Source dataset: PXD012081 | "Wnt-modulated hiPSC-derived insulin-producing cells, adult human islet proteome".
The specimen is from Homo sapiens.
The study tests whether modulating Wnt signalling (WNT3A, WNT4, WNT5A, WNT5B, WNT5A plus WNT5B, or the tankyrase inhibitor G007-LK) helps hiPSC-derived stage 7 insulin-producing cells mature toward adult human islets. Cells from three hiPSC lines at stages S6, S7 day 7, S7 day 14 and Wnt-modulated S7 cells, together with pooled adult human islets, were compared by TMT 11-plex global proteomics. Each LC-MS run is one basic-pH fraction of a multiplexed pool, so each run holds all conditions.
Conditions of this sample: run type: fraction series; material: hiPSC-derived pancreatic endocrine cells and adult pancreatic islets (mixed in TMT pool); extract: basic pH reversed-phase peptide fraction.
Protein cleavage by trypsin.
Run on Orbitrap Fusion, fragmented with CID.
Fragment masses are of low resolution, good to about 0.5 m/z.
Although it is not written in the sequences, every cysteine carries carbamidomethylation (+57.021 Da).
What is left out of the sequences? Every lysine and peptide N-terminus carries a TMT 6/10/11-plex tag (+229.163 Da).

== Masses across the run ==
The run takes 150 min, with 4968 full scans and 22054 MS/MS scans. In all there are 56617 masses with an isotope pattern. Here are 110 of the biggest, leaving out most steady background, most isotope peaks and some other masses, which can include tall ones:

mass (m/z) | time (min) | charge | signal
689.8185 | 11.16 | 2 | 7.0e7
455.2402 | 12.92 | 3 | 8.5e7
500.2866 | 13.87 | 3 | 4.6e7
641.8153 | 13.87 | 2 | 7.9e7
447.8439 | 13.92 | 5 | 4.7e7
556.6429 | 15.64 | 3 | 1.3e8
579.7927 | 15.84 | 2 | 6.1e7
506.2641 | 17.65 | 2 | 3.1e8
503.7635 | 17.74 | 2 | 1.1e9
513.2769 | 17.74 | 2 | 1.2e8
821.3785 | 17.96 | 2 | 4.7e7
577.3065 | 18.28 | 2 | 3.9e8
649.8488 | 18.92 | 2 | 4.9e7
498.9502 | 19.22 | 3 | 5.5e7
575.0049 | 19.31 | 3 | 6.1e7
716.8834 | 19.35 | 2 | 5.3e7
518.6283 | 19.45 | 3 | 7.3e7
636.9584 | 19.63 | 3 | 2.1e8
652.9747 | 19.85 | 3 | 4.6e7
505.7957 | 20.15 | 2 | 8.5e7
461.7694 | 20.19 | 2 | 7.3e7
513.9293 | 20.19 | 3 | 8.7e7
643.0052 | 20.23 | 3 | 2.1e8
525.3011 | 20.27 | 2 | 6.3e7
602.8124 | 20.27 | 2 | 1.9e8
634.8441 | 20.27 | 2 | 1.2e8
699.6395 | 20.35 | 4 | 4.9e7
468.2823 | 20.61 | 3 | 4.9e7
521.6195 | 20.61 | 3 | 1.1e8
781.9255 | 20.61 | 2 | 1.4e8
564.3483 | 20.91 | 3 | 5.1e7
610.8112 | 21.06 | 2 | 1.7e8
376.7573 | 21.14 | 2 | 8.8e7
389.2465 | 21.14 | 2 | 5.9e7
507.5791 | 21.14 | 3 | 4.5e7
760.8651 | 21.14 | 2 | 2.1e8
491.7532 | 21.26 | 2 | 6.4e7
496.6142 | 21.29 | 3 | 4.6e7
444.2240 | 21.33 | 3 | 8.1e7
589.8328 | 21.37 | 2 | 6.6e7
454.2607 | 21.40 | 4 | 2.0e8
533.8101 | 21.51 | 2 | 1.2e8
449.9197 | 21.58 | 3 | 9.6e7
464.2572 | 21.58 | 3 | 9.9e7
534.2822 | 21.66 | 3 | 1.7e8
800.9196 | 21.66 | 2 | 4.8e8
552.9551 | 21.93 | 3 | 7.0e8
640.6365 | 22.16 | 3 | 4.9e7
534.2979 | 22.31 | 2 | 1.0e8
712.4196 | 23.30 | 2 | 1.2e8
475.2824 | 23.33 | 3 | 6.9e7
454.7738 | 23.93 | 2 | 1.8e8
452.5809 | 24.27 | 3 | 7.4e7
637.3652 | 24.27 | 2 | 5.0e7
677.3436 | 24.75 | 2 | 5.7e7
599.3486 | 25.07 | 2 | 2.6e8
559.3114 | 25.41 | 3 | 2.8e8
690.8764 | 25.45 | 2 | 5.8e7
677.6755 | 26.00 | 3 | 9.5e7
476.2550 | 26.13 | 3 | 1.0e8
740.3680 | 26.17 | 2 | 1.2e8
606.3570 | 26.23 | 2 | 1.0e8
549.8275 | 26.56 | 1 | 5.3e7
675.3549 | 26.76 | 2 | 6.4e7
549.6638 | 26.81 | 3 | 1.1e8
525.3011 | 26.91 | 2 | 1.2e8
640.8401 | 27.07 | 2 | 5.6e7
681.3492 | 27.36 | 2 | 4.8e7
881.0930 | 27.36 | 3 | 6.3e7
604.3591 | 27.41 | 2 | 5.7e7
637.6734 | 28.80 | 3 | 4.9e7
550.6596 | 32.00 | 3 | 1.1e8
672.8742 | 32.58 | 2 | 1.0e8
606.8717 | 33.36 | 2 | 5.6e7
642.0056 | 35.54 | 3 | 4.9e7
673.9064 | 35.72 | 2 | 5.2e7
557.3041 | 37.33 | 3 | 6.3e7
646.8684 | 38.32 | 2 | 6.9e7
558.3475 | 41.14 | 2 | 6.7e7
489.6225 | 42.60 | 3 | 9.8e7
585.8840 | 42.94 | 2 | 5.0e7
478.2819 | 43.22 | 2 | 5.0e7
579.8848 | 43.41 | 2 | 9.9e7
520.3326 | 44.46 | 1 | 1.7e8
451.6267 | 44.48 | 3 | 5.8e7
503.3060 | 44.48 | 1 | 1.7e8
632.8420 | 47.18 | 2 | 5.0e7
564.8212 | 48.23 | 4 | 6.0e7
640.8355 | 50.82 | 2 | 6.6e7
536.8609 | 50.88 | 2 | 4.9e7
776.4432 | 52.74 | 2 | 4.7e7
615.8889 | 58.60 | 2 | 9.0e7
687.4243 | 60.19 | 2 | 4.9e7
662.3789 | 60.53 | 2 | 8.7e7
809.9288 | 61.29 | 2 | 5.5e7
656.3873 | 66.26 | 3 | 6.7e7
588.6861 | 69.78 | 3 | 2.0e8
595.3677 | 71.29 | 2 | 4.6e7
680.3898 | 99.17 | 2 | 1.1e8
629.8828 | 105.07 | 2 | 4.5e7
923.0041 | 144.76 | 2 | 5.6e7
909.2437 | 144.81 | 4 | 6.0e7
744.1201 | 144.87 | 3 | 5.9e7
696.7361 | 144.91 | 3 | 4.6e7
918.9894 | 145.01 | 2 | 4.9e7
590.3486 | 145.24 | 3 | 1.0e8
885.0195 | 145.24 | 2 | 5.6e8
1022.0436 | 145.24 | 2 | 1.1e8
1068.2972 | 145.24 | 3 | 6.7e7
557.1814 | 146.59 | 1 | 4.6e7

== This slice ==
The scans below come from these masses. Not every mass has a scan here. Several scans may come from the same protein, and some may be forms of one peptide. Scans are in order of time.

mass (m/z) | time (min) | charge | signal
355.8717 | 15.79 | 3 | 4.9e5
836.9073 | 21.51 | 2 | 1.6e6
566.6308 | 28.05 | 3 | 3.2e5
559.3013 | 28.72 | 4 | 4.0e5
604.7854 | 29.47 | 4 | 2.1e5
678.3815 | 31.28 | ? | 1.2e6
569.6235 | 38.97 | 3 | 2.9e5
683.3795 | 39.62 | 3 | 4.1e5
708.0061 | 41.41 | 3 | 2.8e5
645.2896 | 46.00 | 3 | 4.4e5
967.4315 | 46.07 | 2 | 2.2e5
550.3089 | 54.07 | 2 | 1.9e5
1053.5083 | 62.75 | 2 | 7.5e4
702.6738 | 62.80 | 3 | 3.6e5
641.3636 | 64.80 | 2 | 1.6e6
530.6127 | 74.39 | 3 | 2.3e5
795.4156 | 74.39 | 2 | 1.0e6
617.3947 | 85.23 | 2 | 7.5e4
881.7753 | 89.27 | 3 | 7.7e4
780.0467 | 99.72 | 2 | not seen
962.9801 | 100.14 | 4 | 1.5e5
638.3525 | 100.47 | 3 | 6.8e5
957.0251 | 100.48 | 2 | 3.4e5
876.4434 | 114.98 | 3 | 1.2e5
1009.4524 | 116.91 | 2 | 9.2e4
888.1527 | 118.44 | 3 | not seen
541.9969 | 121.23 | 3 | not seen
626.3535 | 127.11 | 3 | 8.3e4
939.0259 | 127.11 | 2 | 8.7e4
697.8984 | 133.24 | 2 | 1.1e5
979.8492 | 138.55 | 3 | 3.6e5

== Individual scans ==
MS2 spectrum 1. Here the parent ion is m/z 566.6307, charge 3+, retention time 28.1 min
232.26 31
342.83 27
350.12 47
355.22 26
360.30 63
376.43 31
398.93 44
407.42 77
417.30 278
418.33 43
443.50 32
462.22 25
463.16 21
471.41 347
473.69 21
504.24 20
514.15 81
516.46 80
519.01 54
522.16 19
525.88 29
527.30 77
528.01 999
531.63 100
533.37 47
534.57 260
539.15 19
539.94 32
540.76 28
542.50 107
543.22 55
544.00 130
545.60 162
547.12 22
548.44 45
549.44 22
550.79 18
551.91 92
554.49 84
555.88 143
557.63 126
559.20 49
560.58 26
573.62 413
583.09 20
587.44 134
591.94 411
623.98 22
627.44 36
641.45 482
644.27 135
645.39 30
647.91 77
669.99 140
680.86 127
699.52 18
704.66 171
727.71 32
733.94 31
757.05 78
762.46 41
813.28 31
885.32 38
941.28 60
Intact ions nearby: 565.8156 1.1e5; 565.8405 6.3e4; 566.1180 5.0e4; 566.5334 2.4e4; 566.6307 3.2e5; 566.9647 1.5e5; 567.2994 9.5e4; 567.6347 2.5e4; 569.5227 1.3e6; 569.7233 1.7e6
Top hit: DQNPEQLAGVGQGR, near certain, 99%
From: Protein timeless homolog (TIMELESS, Q9UNS1)
Ions assigned:
* 232.26 = y2
* 360.30 = y3
* 417.30 = y4
* 418.33 = y4 13C
* 443.50 = y9^2+
* 471.41 = b6^2+
* 516.46 = y5
* 528.01 = b7^2+
* 554.49 = b8-18^2+
* 573.62 = y6
* 587.44 = b3
* 591.94 = b9^2+
* 641.45 = b10^2+
* 644.27 = y7
* 645.39 = y7 13C
* 669.99 = b11^2+

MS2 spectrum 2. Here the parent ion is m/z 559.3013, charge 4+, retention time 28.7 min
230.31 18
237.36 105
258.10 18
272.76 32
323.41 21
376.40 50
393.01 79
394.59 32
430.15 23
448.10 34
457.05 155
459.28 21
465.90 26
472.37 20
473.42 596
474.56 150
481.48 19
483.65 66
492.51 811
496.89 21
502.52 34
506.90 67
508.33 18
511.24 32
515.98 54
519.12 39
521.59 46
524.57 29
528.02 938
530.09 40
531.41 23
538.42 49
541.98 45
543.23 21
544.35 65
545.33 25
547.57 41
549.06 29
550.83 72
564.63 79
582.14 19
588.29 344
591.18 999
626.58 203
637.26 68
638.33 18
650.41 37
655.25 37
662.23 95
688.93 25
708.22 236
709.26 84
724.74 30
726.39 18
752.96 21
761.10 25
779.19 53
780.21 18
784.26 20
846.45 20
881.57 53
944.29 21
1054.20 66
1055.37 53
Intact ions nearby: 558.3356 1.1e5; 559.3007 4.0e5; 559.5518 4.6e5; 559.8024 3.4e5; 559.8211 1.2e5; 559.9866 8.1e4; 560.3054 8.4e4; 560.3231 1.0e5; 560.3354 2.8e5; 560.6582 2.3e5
Top hit: APEQEQAAPGPAAGGEAPK, near certain, 99%
From: Brain acid soluble protein 1 (BASP1, P80723)
Ions assigned:
* 237.36 = y2^2+
* 376.40 = y1
* 457.05 = b6^2+
* 473.42 = y2
* 474.56 = y2 13C
* 492.51 = b7^2+
* 528.02 = b8^2+
* 544.35 = y3
* 545.33 = y3 13C
* 591.18 = y11^2+
* 626.58 = y12^2+
* 662.23 = y13^2+
* 688.93 = b12^2+
* 752.96 = b14^2+
* 881.57 = b17^2+

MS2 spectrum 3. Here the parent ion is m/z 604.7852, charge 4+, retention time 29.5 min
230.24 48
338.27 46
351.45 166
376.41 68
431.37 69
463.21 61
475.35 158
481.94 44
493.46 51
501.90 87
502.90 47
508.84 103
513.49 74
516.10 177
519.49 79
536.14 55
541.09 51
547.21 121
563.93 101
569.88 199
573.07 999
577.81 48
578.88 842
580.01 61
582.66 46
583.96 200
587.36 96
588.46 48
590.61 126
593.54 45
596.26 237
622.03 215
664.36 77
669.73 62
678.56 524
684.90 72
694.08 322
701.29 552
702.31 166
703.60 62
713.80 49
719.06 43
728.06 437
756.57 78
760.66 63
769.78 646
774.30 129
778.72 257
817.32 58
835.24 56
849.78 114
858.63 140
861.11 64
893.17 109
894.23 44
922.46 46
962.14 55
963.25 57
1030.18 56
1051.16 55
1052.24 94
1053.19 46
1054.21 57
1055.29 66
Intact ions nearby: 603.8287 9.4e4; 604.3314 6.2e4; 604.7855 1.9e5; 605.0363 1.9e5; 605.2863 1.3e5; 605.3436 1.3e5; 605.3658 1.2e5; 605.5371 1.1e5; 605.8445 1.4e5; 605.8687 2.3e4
Top hit: YQQEDHPDIVTCPEHYR, near certain, 99%
From: Isoform IFT80-L of Intraflagellar transport protein 80 homolog (IFT80, Q9P2H3-3) (or a close relative)
Ions assigned:
* 338.27 = y2
* 351.45 = y5^2+
* 475.35 = y3
* 508.84 = y12^3+
* 516.10 = b6^2+
* 547.21 = y13^3+
* 578.88 = y9-18^2+
* 587.36 = y4-17
* 588.46 = y4-17 13C
* 622.03 = b8^2+
* 678.56 = b9^2+
* 694.08 = y11^2+
* 701.29 = y5
* 702.31 = y5 13C
* 728.06 = b10^2+
* 769.78 = b11-18^2+ or b11-17^2+
* 778.72 = b11^2+
* 849.78 = b12-18^2+ or b12-17^2+
* 858.63 = b12^2+

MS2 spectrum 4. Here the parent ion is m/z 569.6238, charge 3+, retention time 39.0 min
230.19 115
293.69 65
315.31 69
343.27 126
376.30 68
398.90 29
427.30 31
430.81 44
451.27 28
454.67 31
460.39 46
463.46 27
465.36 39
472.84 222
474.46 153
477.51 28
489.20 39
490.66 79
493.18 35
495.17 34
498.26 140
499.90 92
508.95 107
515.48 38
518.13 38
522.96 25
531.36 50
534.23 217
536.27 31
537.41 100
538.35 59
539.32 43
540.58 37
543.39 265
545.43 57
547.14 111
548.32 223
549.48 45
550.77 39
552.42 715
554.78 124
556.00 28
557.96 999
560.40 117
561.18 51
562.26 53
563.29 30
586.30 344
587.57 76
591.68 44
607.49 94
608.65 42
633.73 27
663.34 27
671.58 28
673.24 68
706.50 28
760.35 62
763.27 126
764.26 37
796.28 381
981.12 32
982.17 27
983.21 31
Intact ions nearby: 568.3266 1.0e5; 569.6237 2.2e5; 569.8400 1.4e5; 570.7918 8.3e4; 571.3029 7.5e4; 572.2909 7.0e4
Top hit: FLTN(+0.98)GPSSSPGQER, very likely, 90%
From: Myosin-14 (MYH14, Q7Z406)
Ions assigned:
* 472.84 = y9^2+
* 474.46 = b7^2+
* 489.20 = y4
* 508.95 = b8-18^2+
* 552.42 = b9-18^2+
* 586.30 = y5
* 673.24 = y6
* 706.50 = b4
* 760.35 = y7
* 763.27 = b5
* 764.26 = b5 13C

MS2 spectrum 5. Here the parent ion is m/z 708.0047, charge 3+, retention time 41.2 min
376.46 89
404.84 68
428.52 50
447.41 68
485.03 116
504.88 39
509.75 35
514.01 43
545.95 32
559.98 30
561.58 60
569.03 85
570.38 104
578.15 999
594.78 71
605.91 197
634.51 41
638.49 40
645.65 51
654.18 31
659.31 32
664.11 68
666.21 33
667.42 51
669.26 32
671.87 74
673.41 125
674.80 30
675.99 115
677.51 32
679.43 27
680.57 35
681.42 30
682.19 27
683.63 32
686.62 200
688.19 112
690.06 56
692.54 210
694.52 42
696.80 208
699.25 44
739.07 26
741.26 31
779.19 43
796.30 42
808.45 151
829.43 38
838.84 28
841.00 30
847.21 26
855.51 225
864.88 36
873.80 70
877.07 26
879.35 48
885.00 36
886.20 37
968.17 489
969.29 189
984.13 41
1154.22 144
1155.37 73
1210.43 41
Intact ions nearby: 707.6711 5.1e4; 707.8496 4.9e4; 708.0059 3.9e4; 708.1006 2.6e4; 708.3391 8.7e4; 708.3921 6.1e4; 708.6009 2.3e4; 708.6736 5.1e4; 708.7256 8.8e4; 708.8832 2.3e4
Top hit: CTSYNIPCTSDM(+15.99)AK, near certain, 99%
From: Protein transport protein Sec24C (SEC24C, P53992)
Ions assigned:
* 376.46 = y1
* 447.41 = y2
* 485.03 = b6^2+
* 569.03 = y8-18^2+
* 578.15 = y8^2+
* 634.51 = y9^2+
* 692.54 = y4-17
* 855.51 = b5

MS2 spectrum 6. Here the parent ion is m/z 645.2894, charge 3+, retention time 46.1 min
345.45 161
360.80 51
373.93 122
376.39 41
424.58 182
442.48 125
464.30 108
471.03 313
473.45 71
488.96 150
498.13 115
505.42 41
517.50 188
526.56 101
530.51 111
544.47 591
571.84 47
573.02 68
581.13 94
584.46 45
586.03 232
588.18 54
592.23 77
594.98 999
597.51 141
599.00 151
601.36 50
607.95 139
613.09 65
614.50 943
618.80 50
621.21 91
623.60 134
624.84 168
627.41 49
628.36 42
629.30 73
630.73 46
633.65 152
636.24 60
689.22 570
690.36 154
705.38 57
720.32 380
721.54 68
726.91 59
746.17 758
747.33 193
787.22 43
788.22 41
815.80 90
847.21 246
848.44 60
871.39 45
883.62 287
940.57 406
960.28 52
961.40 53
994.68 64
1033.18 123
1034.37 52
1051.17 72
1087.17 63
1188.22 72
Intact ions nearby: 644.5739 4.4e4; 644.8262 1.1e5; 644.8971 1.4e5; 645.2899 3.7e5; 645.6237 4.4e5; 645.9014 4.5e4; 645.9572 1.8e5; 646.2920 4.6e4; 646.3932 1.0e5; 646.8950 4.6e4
Top hit: CACVYGFTGPQCER, near certain, 99%
From: Fibrillin-2 (FBN2, P35556)
Ions assigned:
* 345.45 = y5^2+
* 373.93 = y6^2+
* 424.58 = y7^2+
* 464.30 = y3
* 498.13 = y8^2+
* 526.56 = y9^2+
* 544.47 = b7^2+
* 592.23 = y4
* 594.98 = b8^2+
* 607.95 = y10^2+
* 614.50 = b9-18^2+
* 621.21 = b3
* 623.60 = b9^2+
* 689.22 = y5
* 690.36 = y5 13C
* 720.32 = b4
* 726.91 = b11-18^2+
* 746.17 = y6
* 747.33 = y6 13C
* 815.80 = b12^2+
* 847.21 = y7
* 871.39 = b13-18^2+
* 940.57 = b6

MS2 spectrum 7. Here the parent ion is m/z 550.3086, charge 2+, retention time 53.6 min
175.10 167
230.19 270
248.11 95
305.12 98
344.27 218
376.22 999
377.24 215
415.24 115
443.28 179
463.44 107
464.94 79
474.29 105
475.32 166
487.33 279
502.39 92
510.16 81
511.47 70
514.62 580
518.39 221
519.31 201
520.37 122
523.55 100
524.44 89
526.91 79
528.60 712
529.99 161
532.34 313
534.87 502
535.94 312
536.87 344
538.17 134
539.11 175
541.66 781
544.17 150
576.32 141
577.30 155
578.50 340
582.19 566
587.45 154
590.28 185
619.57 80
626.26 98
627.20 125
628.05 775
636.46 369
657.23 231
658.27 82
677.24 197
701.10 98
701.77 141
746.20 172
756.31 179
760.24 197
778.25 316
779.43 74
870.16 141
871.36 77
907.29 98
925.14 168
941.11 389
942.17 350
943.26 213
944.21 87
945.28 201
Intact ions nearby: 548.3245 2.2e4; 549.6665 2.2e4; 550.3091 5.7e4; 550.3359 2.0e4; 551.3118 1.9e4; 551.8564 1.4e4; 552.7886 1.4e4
Top hit: NVFSTFR, likely, 80%; else anything else, long shot, 20%
From: Atlastin-3 (ATL3, Q6DD88), if the peptide is right
Ions assigned:
* 175.10 = y1
* 305.12 = y2-17
* 344.27 = b1
* 415.24 = a2
* 443.28 = b2
* 510.16 = y4
* 590.28 = b3
* 657.23 = y5
* 658.27 = y5 13C
* 677.24 = b4
* 756.31 = y6
* 760.24 = b5-18
* 778.25 = b5
* 779.43 = b5 13C

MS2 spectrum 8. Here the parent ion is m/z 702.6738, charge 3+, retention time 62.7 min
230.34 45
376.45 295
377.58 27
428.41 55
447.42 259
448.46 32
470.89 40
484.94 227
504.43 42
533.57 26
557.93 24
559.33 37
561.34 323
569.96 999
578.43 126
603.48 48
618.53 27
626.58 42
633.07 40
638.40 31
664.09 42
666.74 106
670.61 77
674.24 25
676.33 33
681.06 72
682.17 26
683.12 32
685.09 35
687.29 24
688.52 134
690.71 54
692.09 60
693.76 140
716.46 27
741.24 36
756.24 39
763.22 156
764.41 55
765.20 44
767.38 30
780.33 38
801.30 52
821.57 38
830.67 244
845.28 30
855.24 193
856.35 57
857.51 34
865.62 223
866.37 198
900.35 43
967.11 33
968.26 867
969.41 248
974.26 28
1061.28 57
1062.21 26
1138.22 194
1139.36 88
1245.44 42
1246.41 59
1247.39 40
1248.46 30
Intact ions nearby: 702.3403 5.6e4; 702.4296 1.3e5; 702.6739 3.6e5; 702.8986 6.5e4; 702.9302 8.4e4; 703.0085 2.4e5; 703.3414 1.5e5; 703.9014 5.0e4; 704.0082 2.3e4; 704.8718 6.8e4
Compared with scan 5, the neutral mass is about 15.99 Da lighter. Shared peaks include scan 5's b5, b6^2+, y1 and y2. Shifted by that mass, divided by the ion's charge: that scan's y8^2+ to 569.96, y9^2+ to 626.58.
Top hit: CTSYNIPCTSDMAK, near certain, 99%
From: Protein transport protein Sec24C (SEC24C, P53992)
Ions assigned:
* 376.45 = y1
* 377.58 = y1 13C
* 447.42 = y2
* 448.46 = y2 13C
* 484.94 = b6^2+
* 533.57 = b7^2+
* 569.96 = y8^2+
* 578.43 = y3 or b3
* 626.58 = y9^2+
* 664.09 = b9^2+
* 693.76 = y4
* 830.67 = b12^2+
* 855.24 = b5
* 856.35 = b5 13C
* 866.37 = b13^2+
* 968.26 = b6
* 969.41 = b6 13C

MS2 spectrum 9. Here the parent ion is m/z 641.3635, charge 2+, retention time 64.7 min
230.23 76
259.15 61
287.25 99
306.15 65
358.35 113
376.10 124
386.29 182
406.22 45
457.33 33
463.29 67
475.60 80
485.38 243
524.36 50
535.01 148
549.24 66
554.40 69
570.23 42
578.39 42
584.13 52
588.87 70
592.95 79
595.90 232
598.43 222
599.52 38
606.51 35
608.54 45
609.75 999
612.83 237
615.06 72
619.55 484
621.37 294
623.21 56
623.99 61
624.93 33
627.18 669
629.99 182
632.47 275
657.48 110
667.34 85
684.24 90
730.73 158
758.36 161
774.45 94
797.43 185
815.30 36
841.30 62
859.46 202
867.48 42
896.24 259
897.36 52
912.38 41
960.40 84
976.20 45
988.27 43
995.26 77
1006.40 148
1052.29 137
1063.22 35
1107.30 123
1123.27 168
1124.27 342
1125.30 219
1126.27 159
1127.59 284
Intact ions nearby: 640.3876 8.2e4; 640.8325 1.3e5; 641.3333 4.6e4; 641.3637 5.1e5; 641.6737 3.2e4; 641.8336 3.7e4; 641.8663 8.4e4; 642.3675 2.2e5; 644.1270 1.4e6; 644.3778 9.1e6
Top hit: GVVLCTFTR, near certain, 99%
From: Small ribosomal subunit protein uS12m (MRPS12, O15235)
Ions assigned:
* 287.25 = b1
* 358.35 = a2
* 386.29 = b2
* 406.22 = y3-17
* 457.33 = a3
* 485.38 = b3
* 524.36 = y4
* 598.43 = b4
* 599.52 = b4 13C
* 632.47 = p-18^2+
* 667.34 = y5-17
* 684.24 = y5
* 758.36 = b5
* 797.43 = y6
* 859.46 = b6

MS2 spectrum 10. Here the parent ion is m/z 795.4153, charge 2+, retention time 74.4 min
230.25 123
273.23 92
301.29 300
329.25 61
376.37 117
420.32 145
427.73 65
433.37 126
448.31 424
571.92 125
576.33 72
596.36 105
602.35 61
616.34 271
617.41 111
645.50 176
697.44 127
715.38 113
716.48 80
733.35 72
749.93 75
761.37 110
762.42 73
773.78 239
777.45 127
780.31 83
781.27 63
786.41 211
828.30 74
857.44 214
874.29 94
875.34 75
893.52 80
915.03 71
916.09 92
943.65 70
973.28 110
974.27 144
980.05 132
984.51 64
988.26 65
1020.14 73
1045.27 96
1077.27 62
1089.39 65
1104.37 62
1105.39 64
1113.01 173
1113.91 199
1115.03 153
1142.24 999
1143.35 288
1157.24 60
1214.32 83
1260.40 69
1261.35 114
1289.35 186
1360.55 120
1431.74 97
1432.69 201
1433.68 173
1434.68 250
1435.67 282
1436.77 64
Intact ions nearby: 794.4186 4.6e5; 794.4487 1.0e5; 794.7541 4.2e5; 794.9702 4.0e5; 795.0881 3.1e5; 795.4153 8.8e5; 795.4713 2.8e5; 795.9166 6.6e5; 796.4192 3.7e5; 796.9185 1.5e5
Top hit: AFPGMCTYGK, near certain, 99%
From: Fibrillin-2 (FBN2, P35556)
Ions assigned:
* 273.23 = a1
* 301.29 = b1
* 376.37 = y1
* 420.32 = a2
* 433.37 = y2
* 448.31 = b2
* 571.92 = y8^2+
* 596.36 = y3
* 602.35 = b4
* 645.50 = y9^2+
* 697.44 = y4
* 715.38 = b5-18
* 733.35 = b5
* 786.41 = p-18^2+
* 857.44 = y5
* 893.52 = b6

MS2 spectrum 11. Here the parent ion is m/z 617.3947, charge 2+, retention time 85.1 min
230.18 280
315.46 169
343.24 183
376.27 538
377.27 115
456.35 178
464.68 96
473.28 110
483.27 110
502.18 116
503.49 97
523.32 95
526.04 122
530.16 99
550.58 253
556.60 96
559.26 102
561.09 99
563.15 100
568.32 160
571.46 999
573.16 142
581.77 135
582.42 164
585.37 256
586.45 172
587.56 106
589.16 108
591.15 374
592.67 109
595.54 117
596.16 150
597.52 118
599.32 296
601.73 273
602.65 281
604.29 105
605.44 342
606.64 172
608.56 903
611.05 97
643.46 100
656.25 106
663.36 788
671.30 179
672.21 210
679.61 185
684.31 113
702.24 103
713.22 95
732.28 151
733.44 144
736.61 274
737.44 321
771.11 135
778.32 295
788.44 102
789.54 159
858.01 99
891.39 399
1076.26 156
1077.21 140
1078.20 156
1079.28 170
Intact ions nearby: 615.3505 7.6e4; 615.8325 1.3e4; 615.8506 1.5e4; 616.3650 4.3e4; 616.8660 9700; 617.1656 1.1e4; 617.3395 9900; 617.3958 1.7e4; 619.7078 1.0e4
Top hit: LIDLSSK, likely, 80%; else LIDISSK, long shot, 20%
The sequence fits with Ile and with Leu.
From: CWF19-like protein 2 (CWF19L2, Q2TBE0) (or a close relative)
Ions assigned under the best match:
* 343.24 = b1
* 376.27 = y1
* 377.27 = y1 13C
* 456.35 = b2
* 571.46 = b3
* 608.56 = p-18^2+
* 663.36 = y4
* 684.31 = b4
* 778.32 = y5
* 891.39 = y6

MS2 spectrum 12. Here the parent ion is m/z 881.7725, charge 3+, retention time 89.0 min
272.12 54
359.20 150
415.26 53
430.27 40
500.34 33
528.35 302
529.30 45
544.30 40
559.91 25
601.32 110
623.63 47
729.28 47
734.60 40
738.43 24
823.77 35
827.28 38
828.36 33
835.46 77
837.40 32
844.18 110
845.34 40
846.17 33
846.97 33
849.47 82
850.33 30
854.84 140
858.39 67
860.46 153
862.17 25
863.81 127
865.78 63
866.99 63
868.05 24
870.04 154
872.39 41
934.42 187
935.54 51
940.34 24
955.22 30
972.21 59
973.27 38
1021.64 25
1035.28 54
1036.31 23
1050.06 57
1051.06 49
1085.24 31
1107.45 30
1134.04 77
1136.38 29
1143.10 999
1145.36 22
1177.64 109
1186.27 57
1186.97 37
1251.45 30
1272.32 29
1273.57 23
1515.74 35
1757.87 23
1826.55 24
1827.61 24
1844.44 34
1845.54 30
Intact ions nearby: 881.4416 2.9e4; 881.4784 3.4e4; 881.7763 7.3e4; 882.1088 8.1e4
Top hit: GQIPPLVTTDCM(+15.99)IQDQGNASPR, near certain, 99%
From: Protein transport protein Sec24D (SEC24D, O94855)
Ions assigned:
* 272.12 = y2
* 359.20 = y3
* 415.26 = b2
* 430.27 = y4
* 500.34 = a3
* 528.35 = b3
* 529.30 = b3 13C
* 544.30 = y5
* 601.32 = y6
* 729.28 = y7
* 835.46 = b6
* 844.18 = y8
* 845.34 = y8 13C
* 934.42 = b7
* 935.54 = b7 13C
* 972.21 = y9
* 973.27 = y9 13C
* 1107.45 = b18^2+
* 1134.04 = b19-18^2+
* 1143.10 = b19^2+
* 1177.64 = b20-18^2+

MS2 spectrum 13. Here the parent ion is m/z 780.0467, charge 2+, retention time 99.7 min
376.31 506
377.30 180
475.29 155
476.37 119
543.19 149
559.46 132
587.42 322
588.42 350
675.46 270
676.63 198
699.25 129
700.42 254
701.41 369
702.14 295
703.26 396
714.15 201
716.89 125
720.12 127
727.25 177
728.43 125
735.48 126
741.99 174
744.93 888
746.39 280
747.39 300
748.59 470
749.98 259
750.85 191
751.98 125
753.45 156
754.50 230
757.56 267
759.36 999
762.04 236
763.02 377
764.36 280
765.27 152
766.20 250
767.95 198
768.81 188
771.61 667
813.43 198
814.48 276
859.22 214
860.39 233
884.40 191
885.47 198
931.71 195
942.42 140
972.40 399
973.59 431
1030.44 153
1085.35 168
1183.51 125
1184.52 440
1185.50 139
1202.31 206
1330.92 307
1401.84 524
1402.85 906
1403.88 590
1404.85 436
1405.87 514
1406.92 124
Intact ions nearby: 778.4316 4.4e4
Top hit: KLLASLVK, near certain, 99%
From: Transcription intermediary factor 1-beta (TRIM28, Q13263)
Ions assigned:
* 376.31 = y1
* 377.30 = y1 13C
* 475.29 = y2
* 559.46 = a1
* 587.42 = b1
* 588.42 = y3
* 675.46 = y4
* 700.42 = b2
* 746.39 = y5

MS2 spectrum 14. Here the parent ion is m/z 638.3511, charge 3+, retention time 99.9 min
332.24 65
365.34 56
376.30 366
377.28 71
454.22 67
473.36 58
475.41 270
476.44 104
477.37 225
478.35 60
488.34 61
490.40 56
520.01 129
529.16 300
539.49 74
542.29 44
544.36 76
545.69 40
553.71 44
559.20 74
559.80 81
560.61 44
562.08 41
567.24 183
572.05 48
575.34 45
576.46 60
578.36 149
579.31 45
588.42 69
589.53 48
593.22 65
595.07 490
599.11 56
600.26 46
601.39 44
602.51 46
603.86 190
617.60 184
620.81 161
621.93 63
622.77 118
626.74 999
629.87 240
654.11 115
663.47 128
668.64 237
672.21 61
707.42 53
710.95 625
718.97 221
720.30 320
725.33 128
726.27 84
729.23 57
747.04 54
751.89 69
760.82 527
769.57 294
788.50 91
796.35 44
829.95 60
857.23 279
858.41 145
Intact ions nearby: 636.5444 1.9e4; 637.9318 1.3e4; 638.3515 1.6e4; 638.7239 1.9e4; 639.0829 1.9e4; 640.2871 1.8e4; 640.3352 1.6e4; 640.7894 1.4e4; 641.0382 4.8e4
Top hit: ADVDVQPYAFTTK, near certain, 99%
From: GTP-binding protein 4 (GTPBP4, Q9BZE4)
Ions assigned:
* 376.30 = y1
* 377.28 = y1 13C
* 477.37 = y2
* 478.35 = y2 13C
* 529.16 = y7^2+
* 578.36 = y3
* 579.31 = y3 13C
* 595.07 = b9^2+
* 668.64 = b10^2+
* 707.42 = y4-18
* 718.97 = b11^2+
* 725.33 = y4
* 729.23 = b5
* 769.57 = b12^2+
* 796.35 = y5
* 857.23 = b6
* 858.41 = b6 13C

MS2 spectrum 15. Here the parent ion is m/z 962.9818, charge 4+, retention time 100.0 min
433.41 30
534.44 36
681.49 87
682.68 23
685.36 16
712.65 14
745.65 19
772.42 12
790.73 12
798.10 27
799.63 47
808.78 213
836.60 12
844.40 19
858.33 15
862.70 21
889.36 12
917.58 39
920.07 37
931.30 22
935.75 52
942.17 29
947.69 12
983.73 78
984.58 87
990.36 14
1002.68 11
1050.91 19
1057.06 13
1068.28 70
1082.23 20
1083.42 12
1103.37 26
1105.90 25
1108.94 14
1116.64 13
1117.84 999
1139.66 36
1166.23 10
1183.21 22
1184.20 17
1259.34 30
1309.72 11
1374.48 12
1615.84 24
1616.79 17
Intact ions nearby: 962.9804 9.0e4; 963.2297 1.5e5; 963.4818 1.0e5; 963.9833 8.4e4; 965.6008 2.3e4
Top hit: EAEYEESVAKEDQPAVPGETQGDSYFTGK, near certain, 99%
From: WD repeat-containing protein 3 (WDR3, Q9UNX4)
Ions assigned:
* 433.41 = y2
* 534.44 = y3
* 681.49 = y4
* 682.68 = y4 13C
* 798.10 = b10^2+
* 808.78 = y13^2+
* 862.70 = b11^2+
* 920.07 = b12^2+
* 942.17 = y16^2+
* 1068.28 = b15^2+
* 1103.37 = y8
* 1117.84 = b16^2+
* 1259.34 = b19^2+
* 1615.84 = y13
* 1616.79 = y13 13C

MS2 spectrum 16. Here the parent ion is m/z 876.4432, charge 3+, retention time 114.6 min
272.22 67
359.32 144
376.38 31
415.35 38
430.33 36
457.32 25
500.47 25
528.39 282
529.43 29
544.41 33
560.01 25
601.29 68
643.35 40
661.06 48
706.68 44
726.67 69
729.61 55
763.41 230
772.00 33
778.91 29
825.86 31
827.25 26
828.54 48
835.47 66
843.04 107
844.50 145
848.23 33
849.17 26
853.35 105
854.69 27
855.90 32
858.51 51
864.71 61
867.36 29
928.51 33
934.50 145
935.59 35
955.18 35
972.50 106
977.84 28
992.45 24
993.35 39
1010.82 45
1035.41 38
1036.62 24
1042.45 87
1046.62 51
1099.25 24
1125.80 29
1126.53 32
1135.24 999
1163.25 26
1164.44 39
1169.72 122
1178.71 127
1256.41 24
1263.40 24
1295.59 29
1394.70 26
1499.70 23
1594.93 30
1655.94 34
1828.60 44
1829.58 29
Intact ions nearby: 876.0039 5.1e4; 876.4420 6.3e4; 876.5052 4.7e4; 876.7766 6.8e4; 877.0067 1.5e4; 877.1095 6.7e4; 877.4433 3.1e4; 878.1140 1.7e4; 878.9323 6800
Against scan 12, the neutral mass is about 15.99 Da lighter. The peaks in common include scan 12's b7, y2, y3, y4, y5, y6, y8 and y9. Shifted by that mass, divided by the ion's charge: that scan's b19^2+ to 1135.24.
Top hit: GQIPPLVTTDCMIQDQGNASPR, near certain, 99%
From: Protein transport protein Sec24D (SEC24D, O94855)
Ions assigned:
* 272.22 = y2
* 359.32 = y3
* 415.35 = b2
* 430.33 = y4
* 500.47 = a3
* 528.39 = b3
* 529.43 = b3 13C
* 544.41 = y5
* 601.29 = y6
* 706.68 = b11^2+
* 772.00 = b12^2+
* 828.54 = b13^2+
* 835.47 = b6
* 844.50 = y8
* 934.50 = b7
* 935.59 = b7 13C
* 972.50 = y9
* 1042.45 = b17^2+
* 1135.24 = b19^2+
* 1169.72 = b20-18^2+
* 1178.71 = b20^2+
* 1655.94 = b13

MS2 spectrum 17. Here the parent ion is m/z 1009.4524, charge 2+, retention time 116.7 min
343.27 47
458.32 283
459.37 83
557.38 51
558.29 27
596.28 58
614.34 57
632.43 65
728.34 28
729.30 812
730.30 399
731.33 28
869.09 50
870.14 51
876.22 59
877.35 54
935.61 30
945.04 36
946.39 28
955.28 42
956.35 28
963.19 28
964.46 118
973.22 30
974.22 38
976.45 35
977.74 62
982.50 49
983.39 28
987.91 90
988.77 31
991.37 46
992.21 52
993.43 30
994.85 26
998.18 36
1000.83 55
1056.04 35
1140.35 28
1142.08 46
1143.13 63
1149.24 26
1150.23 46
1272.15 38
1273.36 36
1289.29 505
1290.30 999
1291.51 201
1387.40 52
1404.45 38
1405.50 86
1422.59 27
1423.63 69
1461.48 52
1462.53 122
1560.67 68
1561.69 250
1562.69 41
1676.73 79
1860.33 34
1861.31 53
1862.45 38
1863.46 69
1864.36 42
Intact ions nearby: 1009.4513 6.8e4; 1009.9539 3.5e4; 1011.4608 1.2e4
Top hit: LDVGN(+0.98)FSWGSECCTR, near certain, 99%
From: Small ribosomal subunit protein eS8 (RPS8, P62241)
Ions assigned:
* 343.27 = b1
* 458.32 = b2
* 459.37 = b2 13C
* 557.38 = b3
* 614.34 = b4
* 729.30 = b5
* 730.30 = b5 13C
* 946.39 = b7-17
* 1289.29 = y10
* 1387.40 = y11-17
* 1404.45 = y11
* 1405.50 = b11-17
* 1422.59 = b11
* 1461.48 = y12
* 1560.67 = y13

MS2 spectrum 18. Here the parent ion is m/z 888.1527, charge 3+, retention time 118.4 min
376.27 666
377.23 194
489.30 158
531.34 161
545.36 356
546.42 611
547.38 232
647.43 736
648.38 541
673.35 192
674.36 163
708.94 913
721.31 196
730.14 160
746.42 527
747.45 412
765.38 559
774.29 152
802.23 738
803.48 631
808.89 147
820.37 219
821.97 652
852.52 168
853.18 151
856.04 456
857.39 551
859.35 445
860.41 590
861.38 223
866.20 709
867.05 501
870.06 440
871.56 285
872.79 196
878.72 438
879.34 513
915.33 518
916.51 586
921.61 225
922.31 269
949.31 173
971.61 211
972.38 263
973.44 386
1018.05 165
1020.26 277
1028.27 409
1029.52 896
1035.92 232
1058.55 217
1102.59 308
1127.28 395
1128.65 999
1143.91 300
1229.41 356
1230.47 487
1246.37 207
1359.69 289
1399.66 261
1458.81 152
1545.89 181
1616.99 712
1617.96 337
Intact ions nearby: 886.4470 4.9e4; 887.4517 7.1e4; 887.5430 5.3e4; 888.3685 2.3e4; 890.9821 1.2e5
Top hit: EGDKINEGDLIAEVETDK, near certain, 99%
From: Dihydrolipoyllysine-residue acetyltransferase component of pyruvate dehydrogenase complex, mitochondrial (DLAT, P10515)
Ions assigned:
* 376.27 = y1
* 377.23 = y1 13C
* 531.34 = b3
* 708.94 = b9^2+
* 721.31 = y4
* 765.38 = b10^2+
* 774.29 = y12^2+
* 820.37 = y5
* 821.97 = b11^2+
* 857.39 = b12^2+
* 871.56 = b4-17
* 922.31 = b13^2+
* 949.31 = y6
* 971.61 = b14^2+
* 1035.92 = b15^2+
* 1143.91 = b17^2+ or y17-18^2+

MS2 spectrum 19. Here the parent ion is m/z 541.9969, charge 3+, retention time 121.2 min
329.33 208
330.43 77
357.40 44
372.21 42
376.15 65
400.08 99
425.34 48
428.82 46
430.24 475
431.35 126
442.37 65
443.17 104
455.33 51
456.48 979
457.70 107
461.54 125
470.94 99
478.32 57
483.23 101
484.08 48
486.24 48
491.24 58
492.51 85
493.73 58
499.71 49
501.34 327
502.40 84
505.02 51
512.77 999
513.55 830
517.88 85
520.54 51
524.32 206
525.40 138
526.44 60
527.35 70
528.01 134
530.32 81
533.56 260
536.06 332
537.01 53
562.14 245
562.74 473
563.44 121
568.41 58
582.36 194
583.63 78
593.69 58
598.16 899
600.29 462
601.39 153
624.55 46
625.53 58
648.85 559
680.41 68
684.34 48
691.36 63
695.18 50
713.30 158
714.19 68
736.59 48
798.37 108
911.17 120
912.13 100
Top hit: LGNGINIIVATPGR, near certain, 99%
From: ATP-dependent RNA helicase DDX18 (DDX18, Q9NVP1)
Ions assigned:
* 329.33 = y3
* 357.40 = y7^2+
* 372.21 = a2
* 400.08 = b2
* 430.24 = y4
* 431.35 = y4 13C
* 456.48 = b7^2+
* 470.94 = y9^2+
* 483.23 = y5-18
* 486.24 = a3
* 501.34 = y5
* 502.40 = y5 13C
* 512.77 = b8^2+
* 527.35 = y10^2+
* 536.06 = p-18^3+
* 562.74 = b9^2+
* 582.36 = y6-18
* 598.16 = b10^2+
* 600.29 = y6
* 601.39 = y6 13C
* 648.85 = b11^2+
* 684.34 = b5
* 713.30 = y7
* 714.19 = y7 13C
* 798.37 = b6

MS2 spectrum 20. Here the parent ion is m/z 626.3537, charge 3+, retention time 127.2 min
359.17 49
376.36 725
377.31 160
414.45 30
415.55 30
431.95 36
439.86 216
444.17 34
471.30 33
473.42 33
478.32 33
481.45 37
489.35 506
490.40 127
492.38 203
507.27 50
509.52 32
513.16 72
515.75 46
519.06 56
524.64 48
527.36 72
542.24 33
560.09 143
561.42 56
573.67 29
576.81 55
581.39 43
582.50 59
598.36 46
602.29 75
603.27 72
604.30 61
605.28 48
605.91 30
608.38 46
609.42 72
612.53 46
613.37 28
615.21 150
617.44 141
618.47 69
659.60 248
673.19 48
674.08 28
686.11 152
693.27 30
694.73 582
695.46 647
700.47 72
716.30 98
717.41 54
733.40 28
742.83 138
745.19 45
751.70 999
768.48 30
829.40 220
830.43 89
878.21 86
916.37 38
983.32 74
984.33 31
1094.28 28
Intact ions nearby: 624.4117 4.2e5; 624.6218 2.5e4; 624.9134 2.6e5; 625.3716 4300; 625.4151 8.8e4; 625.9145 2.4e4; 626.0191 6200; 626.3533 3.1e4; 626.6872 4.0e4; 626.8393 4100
Top hit: EPFLLSGGDDGALK, near certain, 99%
From: Glutamate-rich WD repeat-containing protein 1 (GRWD1, Q9BQ67)
Ions assigned:
* 376.36 = y1
* 377.31 = y1 13C
* 471.30 = y2-18
* 481.45 = y8^2+
* 489.35 = y2
* 490.40 = y2 13C
* 560.09 = y3
* 581.39 = y10^2+
* 617.44 = y4
* 618.47 = y4 13C
* 659.60 = b11^2+
* 686.11 = b12-18^2+
* 694.73 = b12^2+
* 716.30 = b4
* 717.41 = b4 13C
* 742.83 = b13-18^2+ or b13-17^2+
* 751.70 = b13^2+
* 829.40 = b5
* 830.43 = b5 13C
* 916.37 = b6

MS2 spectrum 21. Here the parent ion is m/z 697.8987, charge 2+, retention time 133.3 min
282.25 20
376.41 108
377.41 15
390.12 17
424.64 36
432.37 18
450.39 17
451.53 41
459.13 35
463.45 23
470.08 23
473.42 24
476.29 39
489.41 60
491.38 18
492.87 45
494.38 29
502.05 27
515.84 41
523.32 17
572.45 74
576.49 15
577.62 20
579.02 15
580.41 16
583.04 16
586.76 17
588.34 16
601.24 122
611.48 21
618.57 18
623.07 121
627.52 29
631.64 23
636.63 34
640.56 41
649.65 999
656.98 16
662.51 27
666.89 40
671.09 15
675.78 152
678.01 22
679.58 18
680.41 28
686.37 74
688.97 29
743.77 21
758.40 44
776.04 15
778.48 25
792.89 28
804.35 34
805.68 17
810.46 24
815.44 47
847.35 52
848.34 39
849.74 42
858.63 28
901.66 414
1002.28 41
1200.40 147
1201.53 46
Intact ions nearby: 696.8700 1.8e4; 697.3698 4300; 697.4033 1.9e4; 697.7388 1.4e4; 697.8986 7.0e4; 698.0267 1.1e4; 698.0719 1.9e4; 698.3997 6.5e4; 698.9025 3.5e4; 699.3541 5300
Top hit: MAGVSACIK, very likely, 85%; else anything else, long shot, 15%
From: Tetraspanin-8 (TSPAN8, P19075)
Ions assigned:
* 376.41 = y1
* 377.41 = y1 13C
* 631.64 = y3-18
* 649.65 = y3
* 675.78 = b5
* 688.97 = p-18^2+

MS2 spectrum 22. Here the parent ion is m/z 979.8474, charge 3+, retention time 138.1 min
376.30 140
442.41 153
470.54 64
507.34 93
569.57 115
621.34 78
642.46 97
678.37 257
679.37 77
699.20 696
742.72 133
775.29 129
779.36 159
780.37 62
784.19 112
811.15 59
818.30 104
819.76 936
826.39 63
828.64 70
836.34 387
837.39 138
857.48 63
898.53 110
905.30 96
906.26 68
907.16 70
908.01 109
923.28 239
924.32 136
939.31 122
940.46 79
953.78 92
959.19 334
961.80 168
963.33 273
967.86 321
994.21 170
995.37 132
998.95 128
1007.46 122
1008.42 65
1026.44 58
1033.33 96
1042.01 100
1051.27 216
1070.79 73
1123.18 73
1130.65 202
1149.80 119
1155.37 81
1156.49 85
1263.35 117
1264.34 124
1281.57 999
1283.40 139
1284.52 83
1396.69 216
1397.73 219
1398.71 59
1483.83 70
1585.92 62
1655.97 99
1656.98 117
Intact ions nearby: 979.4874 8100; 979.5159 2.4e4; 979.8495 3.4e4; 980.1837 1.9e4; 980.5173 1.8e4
Top hit: VIPATDLSEQISTAGTEASGTGNMK at M+1, very likely, 85%; else anything else, long shot, 15%
From: Glycogen phosphorylase, liver form (PYGL, P06737)
Ions assigned:
* 376.30 = y1
* 442.41 = b2
* 507.34 = y2
* 621.34 = y3
* 642.46 = b10^2+
* 678.37 = y4
* 679.37 = y4 13C
* 699.20 = b11^2+
* 742.72 = b12^2+
* 779.36 = y5
* 780.37 = y5 13C
* 818.30 = y6-18 or y15-18^2+
* 819.76 = b14-18^2+
* 826.39 = b6
* 828.64 = b14^2+
* 836.34 = y6
* 837.39 = y6 13C
* 898.53 = b16-18^2+
* 905.30 = y7-18
* 906.26 = y7-18 13C
* 923.28 = y7
* 924.32 = y7 13C
* 939.31 = b7
* 940.46 = b7 13C
* 994.21 = y8
* 995.37 = y8 13C
* 1007.46 = b18^2+
* 1026.44 = b8
* 1042.01 = b19-18^2+
* 1051.27 = b19^2+
* 1149.80 = b22-18^2+
* 1281.57 = y11
* 1396.69 = b11
* 1397.73 = b11 13C
* 1483.83 = b12
* 1655.97 = b14
* 1656.98 = b14 13C

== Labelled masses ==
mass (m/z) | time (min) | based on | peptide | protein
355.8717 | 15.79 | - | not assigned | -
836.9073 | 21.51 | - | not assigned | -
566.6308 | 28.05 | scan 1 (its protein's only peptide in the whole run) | DQNPEQLAGVGQGR | TIMELESS (rests on one peptide)
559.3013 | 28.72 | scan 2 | APEQEQAAPGPAAGGEAPK | BASP1
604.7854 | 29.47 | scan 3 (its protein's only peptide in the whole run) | YQQEDHPDIVTCPEHYR | IFT80 (or a close relative) (rests on one peptide)
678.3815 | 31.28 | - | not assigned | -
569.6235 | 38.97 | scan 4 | FLTN(+0.98)GPSSSPGQER | MYH14
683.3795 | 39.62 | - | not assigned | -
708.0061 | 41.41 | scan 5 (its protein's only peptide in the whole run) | CTSYNIPCTSDM(+15.99)AK | SEC24C (rests on one peptide)
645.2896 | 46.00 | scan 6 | CACVYGFTGPQCER | FBN2
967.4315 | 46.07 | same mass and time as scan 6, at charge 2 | CACVYGFTGPQCER | FBN2
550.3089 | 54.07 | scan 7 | NVFSTFR (uncertain) | ATL3, if the peptide is right
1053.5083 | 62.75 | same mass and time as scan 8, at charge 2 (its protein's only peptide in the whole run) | CTSYNIPCTSDMAK | SEC24C (rests on one peptide)
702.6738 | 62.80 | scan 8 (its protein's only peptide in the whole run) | CTSYNIPCTSDMAK | SEC24C (rests on one peptide)
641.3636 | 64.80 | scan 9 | GVVLCTFTR | MRPS12
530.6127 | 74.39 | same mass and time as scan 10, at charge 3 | AFPGMCTYGK | FBN2
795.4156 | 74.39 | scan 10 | AFPGMCTYGK | FBN2
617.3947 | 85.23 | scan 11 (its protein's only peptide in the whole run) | LIDLSSK (I or L uncertain) | CWF19L2 (or a close relative) (rests on one peptide)
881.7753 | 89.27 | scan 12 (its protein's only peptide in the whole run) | GQIPPLVTTDCM(+15.99)IQDQGNASPR | SEC24D (rests on one peptide)
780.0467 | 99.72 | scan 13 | KLLASLVK | TRIM28
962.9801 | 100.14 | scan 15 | EAEYEESVAKEDQPAVPGETQGDSYFTGK | WDR3
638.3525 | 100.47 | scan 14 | ADVDVQPYAFTTK | GTPBP4
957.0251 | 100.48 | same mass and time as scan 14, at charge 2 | ADVDVQPYAFTTK | GTPBP4
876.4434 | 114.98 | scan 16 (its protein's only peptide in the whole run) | GQIPPLVTTDCMIQDQGNASPR | SEC24D (rests on one peptide)
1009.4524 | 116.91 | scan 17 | LDVGN(+0.98)FSWGSECCTR | RPS8
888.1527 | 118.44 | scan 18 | EGDKINEGDLIAEVETDK | DLAT
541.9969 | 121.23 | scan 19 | LGNGINIIVATPGR | DDX18
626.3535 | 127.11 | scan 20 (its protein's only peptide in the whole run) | EPFLLSGGDDGALK | GRWD1 (rests on one peptide)
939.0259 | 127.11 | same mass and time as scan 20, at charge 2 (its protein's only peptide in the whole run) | EPFLLSGGDDGALK | GRWD1 (rests on one peptide)
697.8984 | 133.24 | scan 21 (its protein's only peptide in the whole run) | MAGVSACIK | TSPAN8 (rests on one peptide)
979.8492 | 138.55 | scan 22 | VIPATDLSEQISTAGTEASGTGNMK at M+1 | PYGL

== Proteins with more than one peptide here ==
- Scans 6 and 10: 2 peptides of Fibrillin-2 (FBN2, P35556). These scans cover residues 196-209 and 1079-1088 of its 2912 residues.